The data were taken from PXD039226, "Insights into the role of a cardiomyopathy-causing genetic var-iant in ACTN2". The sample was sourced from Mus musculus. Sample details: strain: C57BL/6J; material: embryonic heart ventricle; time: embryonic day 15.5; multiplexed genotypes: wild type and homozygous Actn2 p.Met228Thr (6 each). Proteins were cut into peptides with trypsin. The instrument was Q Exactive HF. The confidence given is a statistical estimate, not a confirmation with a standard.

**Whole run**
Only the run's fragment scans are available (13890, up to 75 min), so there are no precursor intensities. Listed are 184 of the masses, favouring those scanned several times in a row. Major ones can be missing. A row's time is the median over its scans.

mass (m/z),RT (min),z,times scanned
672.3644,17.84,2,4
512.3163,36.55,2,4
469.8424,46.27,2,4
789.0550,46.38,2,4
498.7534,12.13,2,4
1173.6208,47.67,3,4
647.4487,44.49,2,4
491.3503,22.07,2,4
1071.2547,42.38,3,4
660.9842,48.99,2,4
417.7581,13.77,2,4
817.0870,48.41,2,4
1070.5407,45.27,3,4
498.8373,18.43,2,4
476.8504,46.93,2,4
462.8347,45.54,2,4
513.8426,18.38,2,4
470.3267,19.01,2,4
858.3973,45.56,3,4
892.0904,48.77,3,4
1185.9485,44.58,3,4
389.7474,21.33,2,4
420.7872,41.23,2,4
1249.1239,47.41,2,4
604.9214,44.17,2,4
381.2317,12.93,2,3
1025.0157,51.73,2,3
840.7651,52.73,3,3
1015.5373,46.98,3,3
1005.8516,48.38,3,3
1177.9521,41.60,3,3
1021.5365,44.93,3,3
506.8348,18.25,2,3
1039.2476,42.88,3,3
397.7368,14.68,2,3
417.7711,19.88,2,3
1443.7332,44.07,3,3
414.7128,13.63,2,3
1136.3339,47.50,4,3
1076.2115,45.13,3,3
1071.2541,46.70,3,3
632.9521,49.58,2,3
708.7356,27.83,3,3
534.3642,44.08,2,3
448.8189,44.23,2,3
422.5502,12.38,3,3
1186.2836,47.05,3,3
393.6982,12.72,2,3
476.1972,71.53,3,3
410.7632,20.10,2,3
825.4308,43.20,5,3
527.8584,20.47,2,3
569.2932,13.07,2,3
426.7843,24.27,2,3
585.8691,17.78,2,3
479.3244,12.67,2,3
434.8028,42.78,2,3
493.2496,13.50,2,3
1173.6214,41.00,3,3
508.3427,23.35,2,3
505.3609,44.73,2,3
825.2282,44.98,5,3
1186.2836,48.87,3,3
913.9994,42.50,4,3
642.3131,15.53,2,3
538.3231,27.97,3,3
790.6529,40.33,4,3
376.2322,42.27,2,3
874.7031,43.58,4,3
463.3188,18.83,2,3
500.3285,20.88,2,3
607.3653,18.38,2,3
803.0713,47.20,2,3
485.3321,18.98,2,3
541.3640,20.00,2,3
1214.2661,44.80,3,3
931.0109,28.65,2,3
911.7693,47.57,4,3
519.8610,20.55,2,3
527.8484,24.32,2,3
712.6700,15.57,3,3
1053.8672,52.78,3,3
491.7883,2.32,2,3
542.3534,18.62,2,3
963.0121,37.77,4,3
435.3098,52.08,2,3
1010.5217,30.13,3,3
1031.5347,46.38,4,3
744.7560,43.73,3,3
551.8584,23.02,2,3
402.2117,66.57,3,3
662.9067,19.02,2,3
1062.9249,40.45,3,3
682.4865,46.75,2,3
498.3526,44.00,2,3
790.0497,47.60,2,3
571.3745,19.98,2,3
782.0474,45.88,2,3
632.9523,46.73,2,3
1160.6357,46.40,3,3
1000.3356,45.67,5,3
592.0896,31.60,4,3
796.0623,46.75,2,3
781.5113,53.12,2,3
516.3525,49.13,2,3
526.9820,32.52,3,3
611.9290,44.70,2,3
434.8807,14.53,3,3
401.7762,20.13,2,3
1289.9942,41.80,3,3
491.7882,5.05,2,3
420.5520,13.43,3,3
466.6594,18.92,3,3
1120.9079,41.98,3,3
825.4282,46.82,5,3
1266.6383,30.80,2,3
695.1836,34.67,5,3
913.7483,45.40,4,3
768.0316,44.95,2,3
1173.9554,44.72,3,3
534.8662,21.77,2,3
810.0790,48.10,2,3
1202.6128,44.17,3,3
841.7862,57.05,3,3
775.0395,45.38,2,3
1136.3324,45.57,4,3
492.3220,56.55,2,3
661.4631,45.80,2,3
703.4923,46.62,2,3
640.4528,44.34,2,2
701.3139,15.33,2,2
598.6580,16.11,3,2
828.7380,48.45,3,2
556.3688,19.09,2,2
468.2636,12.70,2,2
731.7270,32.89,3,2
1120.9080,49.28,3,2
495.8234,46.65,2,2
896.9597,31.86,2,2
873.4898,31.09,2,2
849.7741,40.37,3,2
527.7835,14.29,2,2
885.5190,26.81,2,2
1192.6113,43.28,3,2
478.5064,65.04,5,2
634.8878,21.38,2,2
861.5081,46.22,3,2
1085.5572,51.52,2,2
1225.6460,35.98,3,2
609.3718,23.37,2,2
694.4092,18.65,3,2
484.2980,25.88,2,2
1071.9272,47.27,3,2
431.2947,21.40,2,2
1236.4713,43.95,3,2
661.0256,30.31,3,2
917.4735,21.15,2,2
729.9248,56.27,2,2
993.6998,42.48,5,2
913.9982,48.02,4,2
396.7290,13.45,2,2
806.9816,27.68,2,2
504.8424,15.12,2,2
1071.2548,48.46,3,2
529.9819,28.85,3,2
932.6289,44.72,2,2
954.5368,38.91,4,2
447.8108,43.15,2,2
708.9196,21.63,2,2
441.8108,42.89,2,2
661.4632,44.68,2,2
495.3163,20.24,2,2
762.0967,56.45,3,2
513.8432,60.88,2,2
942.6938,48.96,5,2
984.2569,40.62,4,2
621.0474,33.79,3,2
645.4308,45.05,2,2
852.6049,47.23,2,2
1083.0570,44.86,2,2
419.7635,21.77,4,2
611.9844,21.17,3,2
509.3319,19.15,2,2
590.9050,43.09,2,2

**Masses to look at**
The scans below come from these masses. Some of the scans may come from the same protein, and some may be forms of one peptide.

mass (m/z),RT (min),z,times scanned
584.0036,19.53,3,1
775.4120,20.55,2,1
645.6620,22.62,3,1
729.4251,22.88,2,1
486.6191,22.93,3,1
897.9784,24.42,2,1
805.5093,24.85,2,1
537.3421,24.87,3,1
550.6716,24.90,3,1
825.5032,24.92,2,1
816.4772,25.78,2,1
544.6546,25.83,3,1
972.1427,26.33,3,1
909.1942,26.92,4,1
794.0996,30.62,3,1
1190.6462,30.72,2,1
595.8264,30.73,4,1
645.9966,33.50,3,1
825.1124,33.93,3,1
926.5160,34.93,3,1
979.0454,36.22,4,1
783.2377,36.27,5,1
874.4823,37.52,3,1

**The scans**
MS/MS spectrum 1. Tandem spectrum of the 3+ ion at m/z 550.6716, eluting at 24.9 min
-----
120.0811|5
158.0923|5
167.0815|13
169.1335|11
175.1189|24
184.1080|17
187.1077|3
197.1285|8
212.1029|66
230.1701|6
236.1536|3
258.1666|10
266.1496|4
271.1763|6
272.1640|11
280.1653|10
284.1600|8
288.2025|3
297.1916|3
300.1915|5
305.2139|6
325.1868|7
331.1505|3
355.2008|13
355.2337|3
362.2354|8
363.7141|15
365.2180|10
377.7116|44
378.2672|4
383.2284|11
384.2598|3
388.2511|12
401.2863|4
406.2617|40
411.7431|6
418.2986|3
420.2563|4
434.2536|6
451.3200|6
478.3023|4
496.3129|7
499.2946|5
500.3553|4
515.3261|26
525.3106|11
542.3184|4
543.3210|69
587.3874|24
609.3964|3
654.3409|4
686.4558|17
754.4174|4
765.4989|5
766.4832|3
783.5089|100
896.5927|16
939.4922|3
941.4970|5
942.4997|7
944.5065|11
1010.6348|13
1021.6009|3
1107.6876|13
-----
Matched peaks: y7 (783.51), b2 (543.32), int(PN) (212.10), b4²⁺ (377.71), b1 (406.26), a2 (515.33), y1 (175.12), y5 (587.39), y6 (686.46), int(PN-CO) (184.11), y8 (896.59), y9 (1010.63), y10 (1107.69), int(PV-CO) (169.13), b2-H2O (525.31), int(PVSV) (383.23), b2²⁺ (272.16), int(PVS) (284.16), int(PV) (197.13), int(PVSVI) (496.31), int(PNL) (325.19), tag ion (305.21), b5²⁺ (434.25), y2-NH3 (271.18), y1-NH3 (158.09), int(SVI) (300.19), y7-H2O (765.50), int(PVS-H2O) (266.15), a1 (378.27), b4 (754.42), y3 (401.29), y4 (500.36), y2 (288.20), y7-NH3 (766.48), y3-NH3 (384.26), int(VS) (187.11), int(PVSVIL) (609.40)
Peptide: [+304.2071]-THPNLPVSVILR
Probability: 0.99
Also possible: none

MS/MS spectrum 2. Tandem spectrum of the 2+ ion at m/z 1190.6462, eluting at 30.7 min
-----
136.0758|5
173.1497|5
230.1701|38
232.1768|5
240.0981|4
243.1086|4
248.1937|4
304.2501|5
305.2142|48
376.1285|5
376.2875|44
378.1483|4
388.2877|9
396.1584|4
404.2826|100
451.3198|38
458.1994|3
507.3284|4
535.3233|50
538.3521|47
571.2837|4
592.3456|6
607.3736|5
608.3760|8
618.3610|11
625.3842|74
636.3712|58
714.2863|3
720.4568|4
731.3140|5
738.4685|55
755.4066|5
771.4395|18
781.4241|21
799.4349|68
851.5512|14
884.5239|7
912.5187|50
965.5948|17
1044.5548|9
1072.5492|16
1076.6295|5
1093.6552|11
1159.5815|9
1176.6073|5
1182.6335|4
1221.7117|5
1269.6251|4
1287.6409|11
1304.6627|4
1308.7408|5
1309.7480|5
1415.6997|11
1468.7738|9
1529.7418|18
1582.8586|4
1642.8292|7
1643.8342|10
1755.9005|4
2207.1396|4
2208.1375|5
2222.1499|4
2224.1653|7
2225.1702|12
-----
Matched peaks: b1 (404.28), y3 (625.38), b4 (799.43), b3 (636.37), y4 (738.47), b5 (912.52), b2 (535.32), tag ion (305.21), y2 (538.35), a1 (376.29), y1 (451.32), b4-H2O (781.42), b10 (1529.74), a4 (771.44), y6 (965.59), b6 (1072.55), y5 (851.55), b3-H2O (618.36), y7 (1093.66), b8 (1287.64), b9 (1415.70), b11 iso1 (1643.83), b7 (1159.58), y10 (1468.77), a6 (1044.55), a3 (608.38), a5 (884.52), b11 (1642.83), y7-NH3 (1076.63), imm Y (136.08), y9 iso1 (1309.75), y3-H2O (607.37), int(C[+57.0215]SQ) (376.13), y8 (1221.71), y9 (1308.74), y4-H2O (720.46), int(MTY-H2O) (378.15), b8-H2O (1269.63), int(MTY) (396.16), b12 (1755.90), int(QN) (243.11), a2 (507.33), int(SQQN) (458.20)
Peptide: [+304.2071]-VMTYIC[+57.0215]SQQNILSSK[+304.2071]
Probability: 0.99
Also possible: none

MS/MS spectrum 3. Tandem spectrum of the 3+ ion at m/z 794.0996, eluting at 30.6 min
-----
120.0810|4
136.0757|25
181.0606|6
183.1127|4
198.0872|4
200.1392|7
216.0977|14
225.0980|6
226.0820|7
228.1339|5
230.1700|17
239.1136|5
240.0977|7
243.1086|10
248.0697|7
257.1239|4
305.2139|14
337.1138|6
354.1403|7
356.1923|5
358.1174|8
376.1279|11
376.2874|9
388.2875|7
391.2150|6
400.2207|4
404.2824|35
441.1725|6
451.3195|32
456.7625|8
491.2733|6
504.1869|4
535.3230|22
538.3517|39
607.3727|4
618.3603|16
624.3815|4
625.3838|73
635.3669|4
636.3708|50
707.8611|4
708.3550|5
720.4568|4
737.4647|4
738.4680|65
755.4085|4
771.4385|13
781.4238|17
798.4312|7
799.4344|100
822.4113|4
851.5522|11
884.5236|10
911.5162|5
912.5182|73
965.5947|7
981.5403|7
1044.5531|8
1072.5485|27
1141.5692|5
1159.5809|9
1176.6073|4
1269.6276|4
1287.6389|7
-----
The same neutral mass as scan 2, in a different charge state and at about the same time. Shared peaks include that scan's b7, b8, y1, y2, y3, y4, y5 and y6.
Matched peaks: b4 (799.43), y3 (625.38), b5 (912.52), y4 (738.47), b3 (636.37), y2 (538.35), b1 (404.28), y1 (451.32), b6 (1072.55), imm Y (136.08), b2 (535.32), b4-H2O (781.42), b3-H2O (618.36), int(SQ) (216.10), tag ion (305.21), a4 (771.44), int(C[+57.0215]SQ) (376.13), y5 (851.55), int(QN) (243.11), a5 (884.52), a1 (376.29), b7 (1159.58), int(C[+57.0215]SQ-H2O) (358.12), a6 (1044.55), y6 (965.59), int(C[+57.0215]S) (248.07), int(NI-CO) (200.14), b8 (1287.64), int(NI) (228.13), int(QNI) (356.19), b7-H2O (1141.57), int(SQ-H2O) (198.09), int(C[+57.0215]SQQ) (504.19), y4-H2O (720.46), y3-H2O (607.37), int(QQ) (257.12), b8-H2O (1269.63)
Peptide: [+304.2071]-VMTYIC[+57.0215]SQQNILSSK[+304.2071]
Probability: 0.99
Also possible: none

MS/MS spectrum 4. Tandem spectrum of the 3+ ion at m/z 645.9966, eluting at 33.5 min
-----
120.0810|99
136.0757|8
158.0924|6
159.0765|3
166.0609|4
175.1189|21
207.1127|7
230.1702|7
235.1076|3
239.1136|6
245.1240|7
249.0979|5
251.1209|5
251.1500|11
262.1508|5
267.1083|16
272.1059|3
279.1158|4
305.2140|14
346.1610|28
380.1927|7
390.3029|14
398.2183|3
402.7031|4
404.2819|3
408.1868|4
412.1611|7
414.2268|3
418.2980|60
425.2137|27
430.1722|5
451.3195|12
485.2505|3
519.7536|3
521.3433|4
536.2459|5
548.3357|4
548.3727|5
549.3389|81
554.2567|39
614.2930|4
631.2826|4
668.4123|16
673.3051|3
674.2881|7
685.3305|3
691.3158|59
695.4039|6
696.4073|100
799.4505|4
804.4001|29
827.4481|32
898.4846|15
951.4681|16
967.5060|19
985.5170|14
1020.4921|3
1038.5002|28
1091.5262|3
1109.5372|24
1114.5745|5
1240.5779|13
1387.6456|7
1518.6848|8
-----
Matched peaks: b3 (696.41), imm F (120.08), b2 (549.34), b1 (418.30), y5 (691.32), y4 (554.26), b4 (827.45), y6 (804.40), y8 (1038.50), y5²⁺ (346.16), y3 (425.21), y9 (1109.54), y1 (175.12), b6-H2O (967.51), a3 (668.41), y7 (951.47), int(HE) (267.11), b5 (898.48), tag ion (305.21), b6 (985.52), a1 (390.30), y10 (1240.58), int(LH) (251.15), y12 (1518.68), imm Y (136.08), y5-NH3 (674.29), y11 (1387.65), int(SF-CO) (207.11), y2-NH3 (245.12), int(HEY-H2O) (412.16), int(LHE) (380.19), y1-NH3 (158.09), int(HE-CO) (239.11), y2 (262.15), int(MF-CO) (251.12), int(HE-H2O) (249.10), y4-H2O (536.25), int(HEY) (430.17), b7-H2O (1114.57), a2 (521.34), y6²⁺ (402.70), y3-NH3 (408.19), int(MF) (279.12), a4 (799.45), int(SF) (235.11), y8-H2O (1020.49), int(AS) (159.08), int(FLH) (398.22), y8²⁺ (519.75), int(SFLH) (485.25), y9-H2O (1091.53), y5-H2O (673.31)
Peptide: [+304.2071]-IMFMASFLHEYSR
Probability: 0.99
Also possible: none

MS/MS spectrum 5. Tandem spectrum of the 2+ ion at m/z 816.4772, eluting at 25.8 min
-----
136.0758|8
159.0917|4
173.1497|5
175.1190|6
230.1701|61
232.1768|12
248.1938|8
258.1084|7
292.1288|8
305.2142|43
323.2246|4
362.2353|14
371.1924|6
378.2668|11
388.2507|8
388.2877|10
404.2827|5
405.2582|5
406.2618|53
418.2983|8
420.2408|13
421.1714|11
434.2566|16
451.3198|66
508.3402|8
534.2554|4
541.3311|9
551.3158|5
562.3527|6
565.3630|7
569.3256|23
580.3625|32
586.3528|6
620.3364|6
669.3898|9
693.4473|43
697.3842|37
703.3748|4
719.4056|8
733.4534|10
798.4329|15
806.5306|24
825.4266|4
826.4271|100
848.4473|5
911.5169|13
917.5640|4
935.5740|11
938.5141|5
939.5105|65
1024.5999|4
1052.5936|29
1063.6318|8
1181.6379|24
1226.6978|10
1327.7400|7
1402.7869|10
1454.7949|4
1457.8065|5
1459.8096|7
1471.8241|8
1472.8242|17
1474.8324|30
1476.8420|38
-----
Matched peaks: b4 (826.43), y1 (451.32), b5 (939.51), b1 (406.26), y3 (693.45), tag ion (305.21), b3 (697.38), y2 (580.36), b6 (1052.59), b7 (1181.64), y4 (806.53), b2 (569.33), a4 (798.43), a5 (911.52), y5 (935.57), int(YQE) (421.17), a1 (378.27), y7 (1226.70), a2 (541.33), a3 (669.39), imm Y (136.08), int(YQ) (292.13), y6 (1063.63), int(QE) (258.11), y2-H2O (562.35), int(QEI) (371.19), b2-H2O (551.32), y5-H2O (917.56), a6 (1024.60), int(YQEI) (534.26)
Peptide: [+304.2071]-TYQEILEK[+304.2071]
Probability: 0.99
Also possible: none

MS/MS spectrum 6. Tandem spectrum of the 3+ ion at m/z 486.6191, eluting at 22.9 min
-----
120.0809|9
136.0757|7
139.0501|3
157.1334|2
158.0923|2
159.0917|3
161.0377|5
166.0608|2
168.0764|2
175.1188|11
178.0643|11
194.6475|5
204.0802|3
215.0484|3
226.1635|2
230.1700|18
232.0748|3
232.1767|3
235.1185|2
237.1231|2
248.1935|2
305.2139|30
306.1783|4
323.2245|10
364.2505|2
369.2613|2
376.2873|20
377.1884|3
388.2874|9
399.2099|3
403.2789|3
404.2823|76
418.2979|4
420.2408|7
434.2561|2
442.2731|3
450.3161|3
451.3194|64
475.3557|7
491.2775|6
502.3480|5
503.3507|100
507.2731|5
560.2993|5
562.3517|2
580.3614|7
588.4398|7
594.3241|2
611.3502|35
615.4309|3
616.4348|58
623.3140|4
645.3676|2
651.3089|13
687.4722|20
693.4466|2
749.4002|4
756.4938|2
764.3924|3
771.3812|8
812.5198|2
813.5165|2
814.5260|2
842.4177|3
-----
Matched peaks: b2 (503.35), b1 (404.28), y1 (451.32), b3 (616.43), y2 (611.35), tag ion (305.21), a1 (376.29), b4 (687.47), y3 (771.38), a2 (475.36), a3 (588.44), y2²⁺ (306.18), int(AC[+57.0215]-CO) (204.08), y4 (842.42), int(AC[+57.0215]) (232.07), y1²⁺ (226.16), y2-NH3 (594.32)
Peptide: [+304.2071]-VVLAC[+57.0215]C[+57.0215]K[+304.2071]
Probability: 0.99
Also possible: none

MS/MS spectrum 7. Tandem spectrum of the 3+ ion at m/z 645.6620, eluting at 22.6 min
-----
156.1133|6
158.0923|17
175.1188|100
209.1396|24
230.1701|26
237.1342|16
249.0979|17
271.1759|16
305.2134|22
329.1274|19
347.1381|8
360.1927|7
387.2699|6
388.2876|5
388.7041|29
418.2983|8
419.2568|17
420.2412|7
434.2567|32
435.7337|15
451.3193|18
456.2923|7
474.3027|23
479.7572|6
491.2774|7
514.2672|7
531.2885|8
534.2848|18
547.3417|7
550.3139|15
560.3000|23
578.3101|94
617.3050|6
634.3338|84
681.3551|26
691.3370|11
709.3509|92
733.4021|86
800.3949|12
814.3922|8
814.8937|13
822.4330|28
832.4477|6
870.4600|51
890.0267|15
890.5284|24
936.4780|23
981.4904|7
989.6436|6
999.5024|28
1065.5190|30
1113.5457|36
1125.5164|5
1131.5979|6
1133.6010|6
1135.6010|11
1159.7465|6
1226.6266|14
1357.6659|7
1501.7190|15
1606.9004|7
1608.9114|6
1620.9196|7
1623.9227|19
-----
Matched peaks: y1 (175.12), b3 (578.31), b4 (709.35), y6 (733.40), y5 (634.33), y7 (870.46), y9 (1113.55), b1 (434.26), b7 (1065.52), b5 (822.43), y8 (999.50), a4 (681.36), int(HV-CO) (209.14), b3-H2O (560.30), y4 (474.30), b6 (936.48), tag ion (305.21), int(VC[+57.0215]S-H2O) (329.13), y1-NH3 (158.09), y2-NH3 (271.18), int(HV) (237.13), y7²⁺ (435.73), a3 (550.31), y13 (1501.72), y10 (1226.63), b4-H2O (691.34), int(VC[+57.0215]S) (347.14), y4-H2O (456.29), y8-H2O (981.49), b2 (491.28), y11 (1357.67), y5-NH3 (617.31), y3 (387.27)
Peptide: [+304.2071]-EGSMLNEHVC[+57.0215]SVIR
Probability: 0.99
Also possible: none

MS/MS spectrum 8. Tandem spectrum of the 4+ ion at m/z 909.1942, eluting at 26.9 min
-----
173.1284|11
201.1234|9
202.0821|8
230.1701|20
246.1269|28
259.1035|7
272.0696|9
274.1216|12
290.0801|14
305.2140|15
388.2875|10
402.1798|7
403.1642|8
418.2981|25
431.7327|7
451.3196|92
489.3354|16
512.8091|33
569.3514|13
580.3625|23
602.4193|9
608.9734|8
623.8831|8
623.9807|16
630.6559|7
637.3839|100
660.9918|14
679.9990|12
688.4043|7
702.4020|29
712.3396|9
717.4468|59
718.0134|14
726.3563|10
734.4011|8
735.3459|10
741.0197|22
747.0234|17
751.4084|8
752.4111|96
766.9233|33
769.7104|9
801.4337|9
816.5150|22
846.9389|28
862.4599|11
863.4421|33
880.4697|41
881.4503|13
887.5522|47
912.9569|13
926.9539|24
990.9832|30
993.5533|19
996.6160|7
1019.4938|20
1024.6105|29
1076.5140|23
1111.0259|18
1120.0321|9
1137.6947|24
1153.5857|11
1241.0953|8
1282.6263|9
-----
Matched peaks: y3 (637.38), y4 (752.41), y1 (451.32), b4 (717.45), b6 (887.55), y5 (880.47), b11²⁺ (766.92), y5-NH3 (863.44), b7²⁺ (512.81), b14²⁺ (990.98), b10²⁺ (702.40), b7 (1024.61), b12²⁺ (846.94), int(C[+57.0215]L-CO) (246.13), b1 (418.30), b8 (1137.69), b13²⁺ (926.95), b16²⁺ (1076.51), y2 (580.36), b5 (816.52), b15²⁺ (1019.49), y6 (993.55), b17-H2O²⁺ (1111.03), b17³⁺ (747.02), b2 (489.34), tag ion (305.21), b14³⁺ (660.99), b16³⁺ (718.01), int(EC[+57.0215]) (290.08), b8²⁺ (569.35), b15³⁺ (680.00), int(C[+57.0215]L) (274.12), y7 (1153.59), y5-H2O (862.46), int(SL-CO) (173.13), int(EC[+57.0215]-H2O) (272.07), int(SL) (201.12), b17²⁺ (1120.03), y8 (1282.63), b3 (602.42), b19²⁺ (1241.10), int(NS) (202.08), int(LEC[+57.0215]) (403.16), y4-H2O (734.40), y5-H2O²⁺ (431.73), a7 (996.62), int(GNS) (259.10), int(C[+57.0215]LQ) (402.18)
Peptide: [+304.2071]-LALDVAHIHEEC[+57.0215]C[+57.0215]QGNSLEC[+57.0215]LQDGEK[+304.2071]
Probability: 0.99
Also possible: none

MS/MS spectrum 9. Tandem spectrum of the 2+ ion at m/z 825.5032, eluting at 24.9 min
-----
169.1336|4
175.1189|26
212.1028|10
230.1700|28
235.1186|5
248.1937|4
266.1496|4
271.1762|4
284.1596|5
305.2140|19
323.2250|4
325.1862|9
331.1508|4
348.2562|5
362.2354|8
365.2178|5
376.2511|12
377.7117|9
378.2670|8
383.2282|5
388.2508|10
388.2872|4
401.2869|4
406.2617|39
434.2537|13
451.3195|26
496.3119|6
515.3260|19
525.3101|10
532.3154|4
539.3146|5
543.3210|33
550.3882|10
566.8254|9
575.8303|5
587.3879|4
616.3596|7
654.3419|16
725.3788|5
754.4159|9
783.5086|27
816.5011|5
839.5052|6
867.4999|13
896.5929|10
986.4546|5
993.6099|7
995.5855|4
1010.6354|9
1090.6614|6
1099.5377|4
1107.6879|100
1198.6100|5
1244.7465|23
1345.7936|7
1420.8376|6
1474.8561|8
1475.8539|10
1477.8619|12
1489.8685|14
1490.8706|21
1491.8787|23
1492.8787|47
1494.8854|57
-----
The same neutral mass as scan 1, at another charge and at about the same time. The peaks in common include scan 1's b4, y1, y3, y5, y7, y8, y9 and y10.
Matched peaks: y10 (1107.69), b1 (406.26), b2 (543.32), y7 (783.51), y1 (175.12), y11 (1244.75), tag ion (305.21), a2 (515.33), b5 (867.50), y8 (896.59), int(PN) (212.10), b2-H2O (525.31), y9 (1010.64), b8-H2O²⁺ (566.83), int(PNL) (325.19), b4 (754.42), a1 (378.27), b9-H2O²⁺ (616.36), y9-NH3 (993.61), a5 (839.51), y10-NH3 (1090.66), int(PVSVI) (496.31), b8²⁺ (575.83), int(PVSV) (383.23), int(HP) (235.12), int(PVS) (284.16), prec-H2O²⁺ (816.50), y5 (587.39), b7²⁺ (532.32), y2-NH3 (271.18), y3 (401.29), int(PVS-H2O) (266.15)
Peptide: [+304.2071]-THPNLPVSVILR
Probability: 0.99
Also possible: none

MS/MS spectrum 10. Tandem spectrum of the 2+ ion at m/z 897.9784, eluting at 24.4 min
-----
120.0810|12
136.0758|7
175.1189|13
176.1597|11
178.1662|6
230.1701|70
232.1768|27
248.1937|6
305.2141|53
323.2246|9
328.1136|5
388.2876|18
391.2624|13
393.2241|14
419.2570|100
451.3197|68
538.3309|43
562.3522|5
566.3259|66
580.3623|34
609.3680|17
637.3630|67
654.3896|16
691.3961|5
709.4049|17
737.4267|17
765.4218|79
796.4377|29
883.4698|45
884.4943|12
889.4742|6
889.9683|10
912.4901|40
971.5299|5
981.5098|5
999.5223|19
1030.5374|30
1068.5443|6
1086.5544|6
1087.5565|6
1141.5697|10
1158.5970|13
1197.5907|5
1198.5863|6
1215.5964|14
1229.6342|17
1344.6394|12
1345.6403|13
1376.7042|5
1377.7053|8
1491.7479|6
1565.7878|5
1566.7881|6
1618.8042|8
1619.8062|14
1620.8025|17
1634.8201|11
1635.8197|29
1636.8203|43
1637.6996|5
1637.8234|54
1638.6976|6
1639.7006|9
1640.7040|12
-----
Matched peaks: b1 (419.26), b4 (765.42), y1 (451.32), b3 (637.36), b2 (566.33), tag ion (305.21), y5 (883.47), a2 (538.33), b5 (912.49), y2 (580.36), y6 (1030.54), y4 (796.44), b6 (999.52), a4 (737.43), y8 (1229.63), y3 (709.40), a3 (609.37), b8 (1215.60), a1 (391.26), y7 (1158.60), b9 iso1 (1345.64), imm F (120.08), b9 (1344.64), a5 (884.49), prec-NH3²⁺ iso1 (889.97), y7-NH3 (1141.57), y9 iso1 (1377.71), prec-NH3²⁺ (889.47), b7 iso1 (1087.56), b8-H2O iso1 (1198.59), b7-H2O (1068.54), b7 (1086.55), y3-H2O (691.40), y2-H2O (562.35), y9 (1376.70), b8-H2O (1197.59), b6-H2O (981.51), a6 (971.53)
Peptide: [+304.2071]-NFAQFSSEEK[+304.2071]
Probability: 0.99
Also possible: none

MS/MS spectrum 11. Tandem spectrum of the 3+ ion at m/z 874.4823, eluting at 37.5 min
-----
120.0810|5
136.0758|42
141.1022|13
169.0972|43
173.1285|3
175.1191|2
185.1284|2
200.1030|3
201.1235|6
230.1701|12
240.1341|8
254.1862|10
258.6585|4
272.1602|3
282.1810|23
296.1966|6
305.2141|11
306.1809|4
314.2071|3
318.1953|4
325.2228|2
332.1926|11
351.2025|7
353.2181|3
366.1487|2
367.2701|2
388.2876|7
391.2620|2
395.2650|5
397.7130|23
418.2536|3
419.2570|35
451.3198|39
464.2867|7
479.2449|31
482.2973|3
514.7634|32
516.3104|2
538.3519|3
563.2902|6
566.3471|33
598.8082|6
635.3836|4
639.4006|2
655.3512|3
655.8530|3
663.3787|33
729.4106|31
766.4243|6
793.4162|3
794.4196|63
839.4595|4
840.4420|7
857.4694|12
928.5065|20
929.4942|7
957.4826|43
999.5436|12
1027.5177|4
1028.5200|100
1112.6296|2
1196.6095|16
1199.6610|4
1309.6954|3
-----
Matched peaks: b6 (1028.52), b4 (794.42), b5 (957.48), int(AP) (169.10), imm Y (136.08), y1 (451.32), b1 (419.26), b3 (663.38), y2 (566.35), y3 (729.41), int(PAI) (282.18), y5 (928.51), b8 (1196.61), int(AP-CO) (141.10), y6 (999.54), y4 (857.47), tag ion (305.21), int(APA) (240.13), y4-NH3 (840.44), a5 (929.49), a4 (766.42), int(ILS-H2O) (296.20), int(LS) (201.12), imm F (120.08), int(PAIL) (395.27), a3 (635.38), y8 (1199.66), y4-H2O (839.46), int(LS-CO) (173.13), int(SLA) (272.16), b9 (1309.70), int(PAILS) (482.30), int(ILS) (314.21), int(APAI) (353.22), int(AQ) (200.10), a1 (391.26), y7 (1112.63), b2 (516.31), int(AI) (185.13), int(MYA) (366.15)
Peptide: [+304.2071]-NPFMYAPAILSLAAQYDK[+304.2071]
Probability: 0.99
Also possible: none

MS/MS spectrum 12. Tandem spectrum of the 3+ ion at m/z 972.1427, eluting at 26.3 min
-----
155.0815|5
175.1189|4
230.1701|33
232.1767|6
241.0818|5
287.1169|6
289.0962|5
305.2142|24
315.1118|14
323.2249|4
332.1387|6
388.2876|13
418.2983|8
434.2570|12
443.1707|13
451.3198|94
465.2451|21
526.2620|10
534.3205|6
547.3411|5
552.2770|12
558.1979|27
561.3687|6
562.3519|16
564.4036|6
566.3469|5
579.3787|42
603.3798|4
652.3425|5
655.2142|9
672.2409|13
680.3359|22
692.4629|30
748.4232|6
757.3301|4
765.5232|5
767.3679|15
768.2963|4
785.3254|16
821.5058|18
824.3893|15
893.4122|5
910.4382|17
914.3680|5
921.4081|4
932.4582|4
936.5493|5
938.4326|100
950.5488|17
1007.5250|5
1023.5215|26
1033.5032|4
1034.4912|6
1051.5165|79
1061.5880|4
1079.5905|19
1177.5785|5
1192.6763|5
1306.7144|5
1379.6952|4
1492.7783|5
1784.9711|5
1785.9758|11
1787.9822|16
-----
Matched peaks: b6 (938.43), y1 (451.32), b7 (1051.52), y2 (579.38), y3 (692.46), int(PGC[+57.0215]QD) (558.20), a7 (1023.52), tag ion (305.21), b3 (680.34), b1 (465.25), y6 (1079.59), y4 (821.51), y5 (950.55), a6 (910.44), y2-NH3 (562.35), b5 (824.39), b4 (767.37), int(PGC[+57.0215]) (315.11), int(PGC[+57.0215]QDN) (672.24), int(PGC[+57.0215]Q) (443.17), b2 (552.28), y2-H2O (561.37), b7-NH3 (1034.49), y8 (1306.71), int(C[+57.0215]Q) (289.10), a3 (652.34), y7 (1192.68), int(PG) (155.08), b6-NH3 (921.41), b7-H2O (1033.50), y13²⁺ (932.46), y6-H2O (1061.59)
Peptide: [+304.2071]-C[+57.0215]SQSGNLPGC[+57.0215]QDNLEEELQK[+304.2071]
Probability: 0.99
Also possible: none

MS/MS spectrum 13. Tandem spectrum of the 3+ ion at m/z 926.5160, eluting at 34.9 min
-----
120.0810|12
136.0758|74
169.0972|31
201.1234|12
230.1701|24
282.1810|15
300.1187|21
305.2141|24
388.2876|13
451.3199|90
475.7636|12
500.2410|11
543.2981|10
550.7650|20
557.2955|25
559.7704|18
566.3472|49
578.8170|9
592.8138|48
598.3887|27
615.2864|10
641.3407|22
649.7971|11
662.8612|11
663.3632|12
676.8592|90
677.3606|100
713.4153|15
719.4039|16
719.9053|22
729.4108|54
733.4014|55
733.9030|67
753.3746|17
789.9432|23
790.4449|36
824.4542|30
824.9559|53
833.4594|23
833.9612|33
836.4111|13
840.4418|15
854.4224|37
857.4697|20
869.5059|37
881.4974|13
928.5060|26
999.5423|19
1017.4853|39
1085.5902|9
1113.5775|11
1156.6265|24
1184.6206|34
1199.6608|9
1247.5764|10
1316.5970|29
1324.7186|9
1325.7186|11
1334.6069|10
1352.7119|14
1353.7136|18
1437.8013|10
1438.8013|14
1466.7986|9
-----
Against scan 11, the neutral mass is about 156.10 Da heavier. Shared peaks include scan 11's y1, y2, y3, y4, y5, y6 and y8. Moved by the same mass: that scan's b5 to 1113.58 (b6 here), b6 to 1184.62 (b7 here), b8 to 1352.71 (b9 here).
Matched peaks: b9²⁺ iso1 (677.36), b9²⁺ (676.86), y1 (451.32), imm Y (136.08), b10²⁺ iso1 (733.90), b10²⁺ (733.40), y3 (729.41), b12-H2O²⁺ iso1 (824.96), y2 (566.35), b7²⁺ (592.81), b11²⁺ iso1 (790.44), b7 (1184.62), b12²⁺ iso1 (833.96), int(AP) (169.10), b12-H2O²⁺ (824.45), y5 (928.51), b6²⁺ (557.30), a7 (1156.63), tag ion (305.21), b12²⁺ (833.46), b11²⁺ (789.94), b8²⁺ (641.34), y4 (857.47), y6 (999.54), b9 iso1 (1353.71), y10²⁺ (713.42), int(PAI) (282.18), y4-NH3 (840.44), b9 (1352.71), imm F (120.08), int(LS) (201.12), b5²⁺ (475.76), b6 (1113.58), a9 iso1 (1325.72), a9 (1324.72), y8 (1199.66), a6 (1085.59)
Peptide: [+304.2071]-RNPFMYAPAILSLAAQYDK[+304.2071]
Probability: 0.99
Also possible: none
Apparently also in the isolation window: [+304.2071]-FADDTYTESYISTIGVDFK[+304.2071], 3+, precursor 927.48. Ions: y2 (598.39), b4 (753.37), b5 (854.42), y5 (869.51), b6 (1017.49), b8 (1247.58), b9 (1334.61)

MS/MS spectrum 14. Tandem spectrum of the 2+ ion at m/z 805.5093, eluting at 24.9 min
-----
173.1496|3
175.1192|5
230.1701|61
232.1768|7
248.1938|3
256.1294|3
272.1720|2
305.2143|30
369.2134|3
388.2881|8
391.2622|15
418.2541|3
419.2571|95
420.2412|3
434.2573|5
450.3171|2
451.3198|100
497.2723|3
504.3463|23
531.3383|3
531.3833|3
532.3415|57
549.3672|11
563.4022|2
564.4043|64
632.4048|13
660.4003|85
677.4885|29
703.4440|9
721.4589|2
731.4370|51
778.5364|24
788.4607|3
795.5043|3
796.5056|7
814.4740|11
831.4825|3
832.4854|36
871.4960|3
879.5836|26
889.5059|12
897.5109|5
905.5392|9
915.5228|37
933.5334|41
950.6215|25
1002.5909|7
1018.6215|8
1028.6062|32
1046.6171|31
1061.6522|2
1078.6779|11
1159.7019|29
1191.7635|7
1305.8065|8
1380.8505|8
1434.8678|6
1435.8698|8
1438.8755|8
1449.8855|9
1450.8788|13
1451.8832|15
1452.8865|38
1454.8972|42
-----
Matched peaks: y1 (451.32), b1 (419.26), b3 (660.40), y2 (564.40), b2 (532.34), b4 (731.44), b6 (933.53), b6-H2O (915.52), b5 (832.49), b7-H2O (1028.61), b7 (1046.62), tag ion (305.21), b8 (1159.70), y3 (677.49), y5 (879.58), y6 (950.62), y4 (778.54), a2 (504.35), a1 (391.26), a3 (632.40), b5-H2O (814.47), y7 (1078.68), a6 (905.54), a4 (703.44), a7 (1018.62), prec-H2O²⁺ (796.51), y8 (1191.76), y7-NH3 (1061.65)
Peptide: [+304.2071]-NLQATTIIK[+304.2071]
Probability: 0.99
Also possible: none

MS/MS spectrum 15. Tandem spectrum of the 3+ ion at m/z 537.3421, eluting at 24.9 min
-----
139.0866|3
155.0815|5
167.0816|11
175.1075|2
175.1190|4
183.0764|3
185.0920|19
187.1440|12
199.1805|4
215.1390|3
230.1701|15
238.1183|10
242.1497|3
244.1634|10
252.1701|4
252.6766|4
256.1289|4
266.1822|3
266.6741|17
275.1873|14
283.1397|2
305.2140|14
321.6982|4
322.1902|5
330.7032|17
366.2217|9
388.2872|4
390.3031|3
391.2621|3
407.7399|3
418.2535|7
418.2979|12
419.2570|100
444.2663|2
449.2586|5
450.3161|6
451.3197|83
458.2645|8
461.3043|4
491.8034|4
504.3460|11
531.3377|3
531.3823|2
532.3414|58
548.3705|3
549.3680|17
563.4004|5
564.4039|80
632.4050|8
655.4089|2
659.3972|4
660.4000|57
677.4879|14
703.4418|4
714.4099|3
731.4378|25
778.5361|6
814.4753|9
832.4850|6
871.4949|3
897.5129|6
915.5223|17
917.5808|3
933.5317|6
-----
Same neutral mass as scan 14, in a different charge state and at about the same time. Shared peaks include that scan's b3, b4, b5, b6, y1, y2, y3 and y4.
Matched peaks: b1 (419.26), y1 (451.32), y2 (564.40), b2 (532.34), b3 (660.40), b4 (731.44), b6-H2O (915.52), tag ion (305.21), y3 (677.49), int(TI-CO) (187.14), a2 (504.35), b5-H2O (814.48), a3 (632.41), y4 (778.54), b6 (933.53), b5 (832.49), a4 (703.44), int(LQ) (242.15), a1 (391.26), prec-H2O³⁺ (531.34), int(TI) (215.14), b4-NH3 (714.41)
Peptide: [+304.2071]-NLQATTIIK[+304.2071]
Probability: 0.99
Also possible: none

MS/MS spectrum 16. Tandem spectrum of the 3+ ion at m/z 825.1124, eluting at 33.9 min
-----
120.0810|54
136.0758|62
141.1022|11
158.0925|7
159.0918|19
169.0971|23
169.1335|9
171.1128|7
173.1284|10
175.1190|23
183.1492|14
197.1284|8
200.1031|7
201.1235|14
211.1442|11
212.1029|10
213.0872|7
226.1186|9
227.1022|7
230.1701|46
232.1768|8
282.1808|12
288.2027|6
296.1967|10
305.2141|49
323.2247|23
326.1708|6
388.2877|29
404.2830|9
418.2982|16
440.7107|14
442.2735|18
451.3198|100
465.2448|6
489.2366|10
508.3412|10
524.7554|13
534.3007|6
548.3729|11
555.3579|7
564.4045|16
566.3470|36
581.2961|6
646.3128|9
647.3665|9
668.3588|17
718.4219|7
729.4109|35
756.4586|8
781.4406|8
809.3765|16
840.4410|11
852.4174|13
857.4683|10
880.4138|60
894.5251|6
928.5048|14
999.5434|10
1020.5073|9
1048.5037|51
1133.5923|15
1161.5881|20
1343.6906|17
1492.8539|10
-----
Compared with scan 13, this peptide measures about 304.21 Da lighter. Shared peaks include scan 13's y1, y2, y3, y4, y5 and y6. Moved by the same mass, divided by the ion's charge: that scan's b6 to 809.38, b7 to 880.41, b7²⁺ to 440.71, b8²⁺ to 489.24, b9 to 1048.50.
Matched peaks: y1 (451.32), imm Y (136.08), b7 (880.41), imm F (120.08), b9 (1048.50), tag ion (305.21), y2 (566.35), y3 (729.41), int(AP) (169.10), b10 (1161.59), b12-H2O (1343.69), b6 (809.38), a10 (1133.59), y5 (928.50), b7²⁺ (440.71), int(LS) (201.12), a7 (852.42), b9²⁺ (524.76), int(PAI) (282.18), int(AP-CO) (141.10), y4-NH3 (840.44), b8²⁺ (489.24), y4 (857.47), y6 (999.54), int(NP) (212.10), int(LS-CO) (173.13), a9 (1020.51), b5 (646.31), int(AQ) (200.10), b10²⁺ (581.30)
Peptide: RNPFMYAPAILSLAAQYDK[+304.2071]
Probability: 0.99
Also possible: none

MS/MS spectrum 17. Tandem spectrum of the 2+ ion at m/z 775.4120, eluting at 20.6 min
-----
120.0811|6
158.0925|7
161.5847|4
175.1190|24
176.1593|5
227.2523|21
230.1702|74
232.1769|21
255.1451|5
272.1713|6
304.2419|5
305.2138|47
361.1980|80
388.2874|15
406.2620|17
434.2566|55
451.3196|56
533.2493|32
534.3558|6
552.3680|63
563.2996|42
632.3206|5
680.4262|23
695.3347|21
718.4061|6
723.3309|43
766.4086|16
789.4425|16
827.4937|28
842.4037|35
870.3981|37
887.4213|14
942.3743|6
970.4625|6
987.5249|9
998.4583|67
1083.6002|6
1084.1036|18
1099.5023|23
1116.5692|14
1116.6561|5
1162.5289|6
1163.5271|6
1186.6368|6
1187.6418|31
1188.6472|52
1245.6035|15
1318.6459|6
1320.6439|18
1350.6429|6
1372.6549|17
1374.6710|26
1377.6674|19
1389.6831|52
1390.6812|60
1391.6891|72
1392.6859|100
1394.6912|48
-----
Matched peaks: b5 (998.46), y2 (552.37), y1 (451.32), b1 (434.26), tag ion (305.21), b3 (723.33), b2 (563.30), b4 (870.40), a4 (842.40), y4 (827.49), b6 (1099.50), y3 (680.43), a3 (695.33), a1 (406.26), prec-H2O²⁺ (766.41), y6 (1116.57), y5 (987.52), imm F (120.08), a5 (970.46), y2-H2O (534.36)
Peptide: [+304.2071]-EEC[+57.0215]FQTK[+304.2071]
Probability: 0.99
Also possible: none

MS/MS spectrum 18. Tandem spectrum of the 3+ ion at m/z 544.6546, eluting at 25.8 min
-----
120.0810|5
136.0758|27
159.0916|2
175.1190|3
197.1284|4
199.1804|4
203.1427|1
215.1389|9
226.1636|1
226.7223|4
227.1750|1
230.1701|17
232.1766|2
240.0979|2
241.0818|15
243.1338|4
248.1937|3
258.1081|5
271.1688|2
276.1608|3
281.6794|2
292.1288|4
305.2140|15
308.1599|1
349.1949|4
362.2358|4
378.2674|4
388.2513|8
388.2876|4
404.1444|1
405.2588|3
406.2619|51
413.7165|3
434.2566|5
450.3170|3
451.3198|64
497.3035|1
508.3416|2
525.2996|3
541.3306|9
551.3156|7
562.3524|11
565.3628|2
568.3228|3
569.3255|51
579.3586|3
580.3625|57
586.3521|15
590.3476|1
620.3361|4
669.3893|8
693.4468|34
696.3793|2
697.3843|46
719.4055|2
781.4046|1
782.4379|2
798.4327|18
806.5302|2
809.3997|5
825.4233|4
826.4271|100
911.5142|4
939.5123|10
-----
Same neutral mass as scan 5, in a different charge state and at about the same time. Recurring here: that scan's b2, b3, b4, b5, y1, y2, y3 and y4.
Matched peaks: b4 (826.43), y1 (451.32), y2 (580.36), b2 (569.33), b1 (406.26), b3 (697.38), y3 (693.45), imm Y (136.08), a4 (798.43), tag ion (305.21), y2-H2O (562.35), b5 (939.51), int(EI-CO) (215.14), a2 (541.33), a3 (669.39), b2-H2O (551.32), int(QE) (258.11), b4-NH3 (809.40), a1 (378.27), int(IL-CO) (199.18), a5 (911.51), int(EI) (243.13), int(YQ) (292.13), y2-H2O²⁺ (281.68), y4 (806.53), int(QE-H2O) (240.10), y1²⁺ (226.16), int(IL) (227.18)
Peptide: [+304.2071]-TYQEILEK[+304.2071]
Probability: 0.99
Also possible: none

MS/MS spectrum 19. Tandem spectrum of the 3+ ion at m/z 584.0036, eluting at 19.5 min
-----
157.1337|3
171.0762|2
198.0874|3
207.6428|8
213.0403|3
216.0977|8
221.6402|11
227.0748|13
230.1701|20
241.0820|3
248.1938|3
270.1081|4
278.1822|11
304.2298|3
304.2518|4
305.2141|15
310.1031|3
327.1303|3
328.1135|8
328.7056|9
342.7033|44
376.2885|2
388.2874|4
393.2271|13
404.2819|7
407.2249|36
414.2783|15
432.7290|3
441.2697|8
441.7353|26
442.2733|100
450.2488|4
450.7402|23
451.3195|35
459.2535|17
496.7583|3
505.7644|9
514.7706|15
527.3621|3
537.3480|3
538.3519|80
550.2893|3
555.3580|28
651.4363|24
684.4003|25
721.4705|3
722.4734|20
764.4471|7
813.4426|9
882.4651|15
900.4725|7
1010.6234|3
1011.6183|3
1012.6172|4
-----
Matched peaks: b1 (442.27), y2 (538.35), b3²⁺ (342.70), b4²⁺ (407.22), y1 (451.32), b2 (555.36), b5-H2O²⁺ (441.74), b3 (684.40), y3 (651.44), b5²⁺ (450.74), y4 (722.47), tag ion (305.21), b6²⁺ (514.77), a1 (414.28), b5-H2O (882.47), b1²⁺ (221.64), b2²⁺ (278.18), b6-H2O²⁺ (505.76), b4 (813.44), int(SQ) (216.10), b5 (900.47), int(SQ-H2O) (198.09), b2-H2O (537.35), a2 (527.36), b7²⁺ (550.29)
Peptide: [+304.2071]-HIEESQALSK[+304.2071]
Probability: 0.99
Also possible: none

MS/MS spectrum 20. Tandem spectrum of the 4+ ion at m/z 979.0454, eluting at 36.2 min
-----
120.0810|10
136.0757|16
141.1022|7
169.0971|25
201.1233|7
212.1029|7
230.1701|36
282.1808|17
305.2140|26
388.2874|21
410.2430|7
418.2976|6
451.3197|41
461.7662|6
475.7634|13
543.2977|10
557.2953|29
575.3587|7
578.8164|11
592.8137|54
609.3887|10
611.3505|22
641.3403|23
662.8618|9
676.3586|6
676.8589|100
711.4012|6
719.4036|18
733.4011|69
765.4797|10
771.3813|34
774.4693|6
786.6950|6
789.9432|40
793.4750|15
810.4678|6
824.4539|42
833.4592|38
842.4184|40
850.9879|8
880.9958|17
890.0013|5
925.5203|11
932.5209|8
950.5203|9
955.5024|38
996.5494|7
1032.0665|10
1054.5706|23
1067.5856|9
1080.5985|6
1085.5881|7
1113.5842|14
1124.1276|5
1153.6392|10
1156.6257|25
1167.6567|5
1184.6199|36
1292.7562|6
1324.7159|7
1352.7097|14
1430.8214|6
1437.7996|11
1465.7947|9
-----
Matched peaks: b9²⁺ (676.86), b10²⁺ (733.40), b7²⁺ (592.81), b12-H2O²⁺ (824.45), y1 (451.32), b11²⁺ (789.94), y4 (842.42), b12²⁺ (833.46), y5 (955.50), b7 (1184.62), y3 (771.38), b6²⁺ (557.30), tag ion (305.21), a7 (1156.63), int(AP) (169.10), y6 (1054.57), b8²⁺ (641.34), y2 (611.35), int(PAI) (282.18), b13-H2O²⁺ (881.00), imm Y (136.08), y8²⁺ (793.48), b9 (1352.71), b6 (1113.58), b5²⁺ (475.76), b14²⁺ (925.52), a10 (1437.80), y12²⁺ (1032.07), imm F (120.08), y7 (1153.64), b10 (1465.79), y13²⁺ (1067.59), b5 (950.52), y10²⁺ (932.52), y9²⁺ (850.99), a9 (1324.72), a6 (1085.59), b2 (575.36), y11²⁺ (996.55), int(NP) (212.10), int(LS) (201.12), b4²⁺ (410.24), int(AP-CO) (141.10), int(YDK[+304.2071]) (711.40), int(YDK[+304.2071]V) (810.47), b13²⁺ (890.00), y14²⁺ (1124.13)
Peptide: [+304.2071]-RNPFMYAPAILSLAAQYDK[+304.2071]VVLAC[+57.0215]C[+57.0215]K[+304.2071] with an M+1 precursor
Probability: 0.99
Also possible: none

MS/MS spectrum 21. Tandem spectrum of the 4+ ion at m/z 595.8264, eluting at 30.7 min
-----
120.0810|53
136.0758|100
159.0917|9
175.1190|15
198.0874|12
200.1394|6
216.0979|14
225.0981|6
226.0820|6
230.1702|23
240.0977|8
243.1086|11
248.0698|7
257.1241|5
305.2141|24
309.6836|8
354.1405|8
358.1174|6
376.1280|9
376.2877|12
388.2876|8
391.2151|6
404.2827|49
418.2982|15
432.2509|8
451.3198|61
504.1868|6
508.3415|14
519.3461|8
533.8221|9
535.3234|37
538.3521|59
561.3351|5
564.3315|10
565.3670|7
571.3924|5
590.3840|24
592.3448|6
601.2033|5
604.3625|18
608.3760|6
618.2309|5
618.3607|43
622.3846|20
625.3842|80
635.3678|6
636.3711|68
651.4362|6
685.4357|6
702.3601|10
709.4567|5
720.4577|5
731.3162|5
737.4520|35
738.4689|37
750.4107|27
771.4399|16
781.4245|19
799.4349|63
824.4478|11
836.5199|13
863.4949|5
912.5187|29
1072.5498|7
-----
The same neutral mass as scan 3, at another charge and at about the same time. Recurring here: that scan's b3, b4, b5, b6, y1, y2, y3 and y4.
Matched peaks: imm Y (136.08), y3 (625.38), b3 (636.37), b4 (799.43), y1 (451.32), y2 (538.35), b1 (404.28), b3-H2O (618.36), b2 (535.32), y4 (738.47), b5 (912.52), tag ion (305.21), b4-H2O (781.42), a4 (771.44), int(SQ) (216.10), a1 (376.29), int(SQ-H2O) (198.09), int(QN) (243.11), int(C[+57.0215]SQ) (376.13), b6 (1072.55), int(C[+57.0215]S) (248.07), int(C[+57.0215]SQQ) (504.19), a3 (608.38), int(C[+57.0215]SQ-H2O) (358.12), int(QQ) (257.12), y4-H2O (720.46)
Peptide: [+304.2071]-VMTYIC[+57.0215]SQQNILSSK[+304.2071]
Probability: 0.99
Also possible: none
Apparently also in the isolation window: [+304.2071]-LGEYGFQNAILVR, 3+, precursor 595.34. Ions: y1 (175.12), y5 (571.39), b3 (604.36), y6 (685.44), b5 (824.45)

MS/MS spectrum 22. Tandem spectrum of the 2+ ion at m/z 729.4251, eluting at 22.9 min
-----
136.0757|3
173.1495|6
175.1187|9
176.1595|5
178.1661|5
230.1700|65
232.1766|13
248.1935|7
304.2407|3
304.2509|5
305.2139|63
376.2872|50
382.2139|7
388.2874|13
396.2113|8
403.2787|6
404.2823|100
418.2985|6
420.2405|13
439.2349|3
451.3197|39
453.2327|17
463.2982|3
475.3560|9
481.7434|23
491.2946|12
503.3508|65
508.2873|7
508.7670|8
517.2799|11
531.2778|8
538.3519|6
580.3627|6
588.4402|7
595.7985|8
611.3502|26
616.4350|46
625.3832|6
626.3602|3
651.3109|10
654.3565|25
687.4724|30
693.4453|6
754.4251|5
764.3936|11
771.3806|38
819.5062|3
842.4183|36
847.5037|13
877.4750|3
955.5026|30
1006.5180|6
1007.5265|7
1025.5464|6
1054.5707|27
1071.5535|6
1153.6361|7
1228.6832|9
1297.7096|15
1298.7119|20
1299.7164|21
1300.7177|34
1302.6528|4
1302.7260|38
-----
The same neutral mass as scan 6, at another charge and at about the same time. Recurring here: that scan's b1, b2, b3, b4, y1, y2, y3 and y4.
Matched peaks: b1 (404.28), b2 (503.35), tag ion (305.21), a1 (376.29), b3 (616.44), y1 (451.32), y3 (771.38), y4 (842.42), b4 (687.47), y5 (955.50), y6 (1054.57), y2 (611.35), b5 (847.50), a2 (475.36), a3 (588.44), b6 (1007.53), a5 (819.51)
Peptide: [+304.2071]-VVLAC[+57.0215]C[+57.0215]K[+304.2071]
Probability: 0.99
Also possible: none

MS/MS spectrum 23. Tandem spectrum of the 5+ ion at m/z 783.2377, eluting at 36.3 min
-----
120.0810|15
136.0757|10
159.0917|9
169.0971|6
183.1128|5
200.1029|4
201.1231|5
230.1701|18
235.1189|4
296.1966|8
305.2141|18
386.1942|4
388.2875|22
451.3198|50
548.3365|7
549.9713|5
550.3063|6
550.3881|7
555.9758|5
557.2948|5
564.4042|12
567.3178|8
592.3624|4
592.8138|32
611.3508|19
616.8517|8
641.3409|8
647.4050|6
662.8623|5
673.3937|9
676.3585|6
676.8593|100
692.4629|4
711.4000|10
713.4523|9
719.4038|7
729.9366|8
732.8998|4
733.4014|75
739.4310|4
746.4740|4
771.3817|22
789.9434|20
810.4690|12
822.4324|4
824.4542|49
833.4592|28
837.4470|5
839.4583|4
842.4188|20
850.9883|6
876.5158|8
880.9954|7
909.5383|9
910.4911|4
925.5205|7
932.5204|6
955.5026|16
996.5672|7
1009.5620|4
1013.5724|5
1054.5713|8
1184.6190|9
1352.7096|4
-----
Compared with scan 13, the neutral mass is about 1134.63 Da heavier. Recurring here: scan 13's b7²⁺, b8²⁺, b9, b9²⁺, b10²⁺, b11²⁺, b12²⁺ and y1.
Matched peaks: b9²⁺ (676.86), b10²⁺ (733.40), y1 (451.32), b12-H2O²⁺ (824.45), b7²⁺ (592.81), b12²⁺ (833.46), y3 (771.38), b11²⁺ (789.94), y4 (842.42), y2 (611.35), tag ion (305.21), y5 (955.50), imm F (120.08), int(YDK[+304.2071]V) (810.47), int(YDK[+304.2071]) (711.40), imm Y (136.08), b7 (1184.62), b8²⁺ (641.34), y6 (1054.57), b14²⁺ (925.52), int(DK[+304.2071]) (548.34), b13-H2O²⁺ (881.00), y10²⁺ (932.52), int(DK[+304.2071]V) (647.41), int(AP) (169.10), y9²⁺ (850.99), int(LS-H2O) (183.11), int(LS) (201.12), b6²⁺ (557.29), b9 (1352.71), int(QYDK[+304.2071]) (839.46), y3²⁺ (386.19), int(DK[+304.2071]VV) (746.47), int(AQ) (200.10)
Peptide: [+304.2071]-RNPFMYAPAILSLAAQYDK[+304.2071]VVLAC[+57.0215]C[+57.0215]K[+304.2071]
Probability: 0.99
Also possible: none

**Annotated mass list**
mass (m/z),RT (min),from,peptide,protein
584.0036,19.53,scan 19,[+304.2071]-HIEESQALSK[+304.2071],Afp
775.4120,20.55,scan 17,[+304.2071]-EEC[+57.0215]FQTK[+304.2071],Afp
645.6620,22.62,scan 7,[+304.2071]-EGSMLNEHVC[+57.0215]SVIR,Afp
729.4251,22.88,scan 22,[+304.2071]-VVLAC[+57.0215]C[+57.0215]K[+304.2071],Afp
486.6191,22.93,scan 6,[+304.2071]-VVLAC[+57.0215]C[+57.0215]K[+304.2071],Afp
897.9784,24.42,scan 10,[+304.2071]-NFAQFSSEEK[+304.2071],Afp
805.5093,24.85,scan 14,[+304.2071]-NLQATTIIK[+304.2071],Afp
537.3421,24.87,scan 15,[+304.2071]-NLQATTIIK[+304.2071],Afp
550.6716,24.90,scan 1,[+304.2071]-THPNLPVSVILR,Afp
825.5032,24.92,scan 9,[+304.2071]-THPNLPVSVILR,Afp
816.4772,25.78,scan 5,[+304.2071]-TYQEILEK[+304.2071],Afp
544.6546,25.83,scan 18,[+304.2071]-TYQEILEK[+304.2071],Afp
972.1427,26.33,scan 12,[+304.2071]-C[+57.0215]SQSGNLPGC[+57.0215]QDNLEEELQK[+304.2071],Afp
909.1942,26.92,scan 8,[+304.2071]-LALDVAHIHEEC[+57.0215]C[+57.0215]QGNSLEC[+57.0215]LQDGEK[+304.2071],Afp
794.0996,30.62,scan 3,[+304.2071]-VMTYIC[+57.0215]SQQNILSSK[+304.2071],Afp
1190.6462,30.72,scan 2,[+304.2071]-VMTYIC[+57.0215]SQQNILSSK[+304.2071],Afp
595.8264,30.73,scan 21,[+304.2071]-VMTYIC[+57.0215]SQQNILSSK[+304.2071],Afp
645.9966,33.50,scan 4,[+304.2071]-IMFMASFLHEYSR,Afp
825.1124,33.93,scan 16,RNPFMYAPAILSLAAQYDK[+304.2071],Afp
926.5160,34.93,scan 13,[+304.2071]-RNPFMYAPAILSLAAQYDK[+304.2071],Afp
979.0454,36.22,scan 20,[+304.2071]-RNPFMYAPAILSLAAQYDK[+304.2071]VVLAC[+57.0215]C[+57.0215]K[+304.2071] with an M+1 precursor,Afp
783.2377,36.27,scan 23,[+304.2071]-RNPFMYAPAILSLAAQYDK[+304.2071]VVLAC[+57.0215]C[+57.0215]K[+304.2071],Afp
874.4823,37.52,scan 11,[+304.2071]-NPFMYAPAILSLAAQYDK[+304.2071],Afp

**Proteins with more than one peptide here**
- Scans 1, 2, 3, 4, 5, 6, 7, 8, 9, 10, 11, 12, 13, 14, 15, 16, 17, 18, 19, 20, 21, 22 and 23: 15 peptides of Alpha-fetoprotein (Afp, P02772). These scans cover residues 165-190, 195-201, 211-224, 230-238, 254-294, 334-368 and 372-409 of its 605 residues.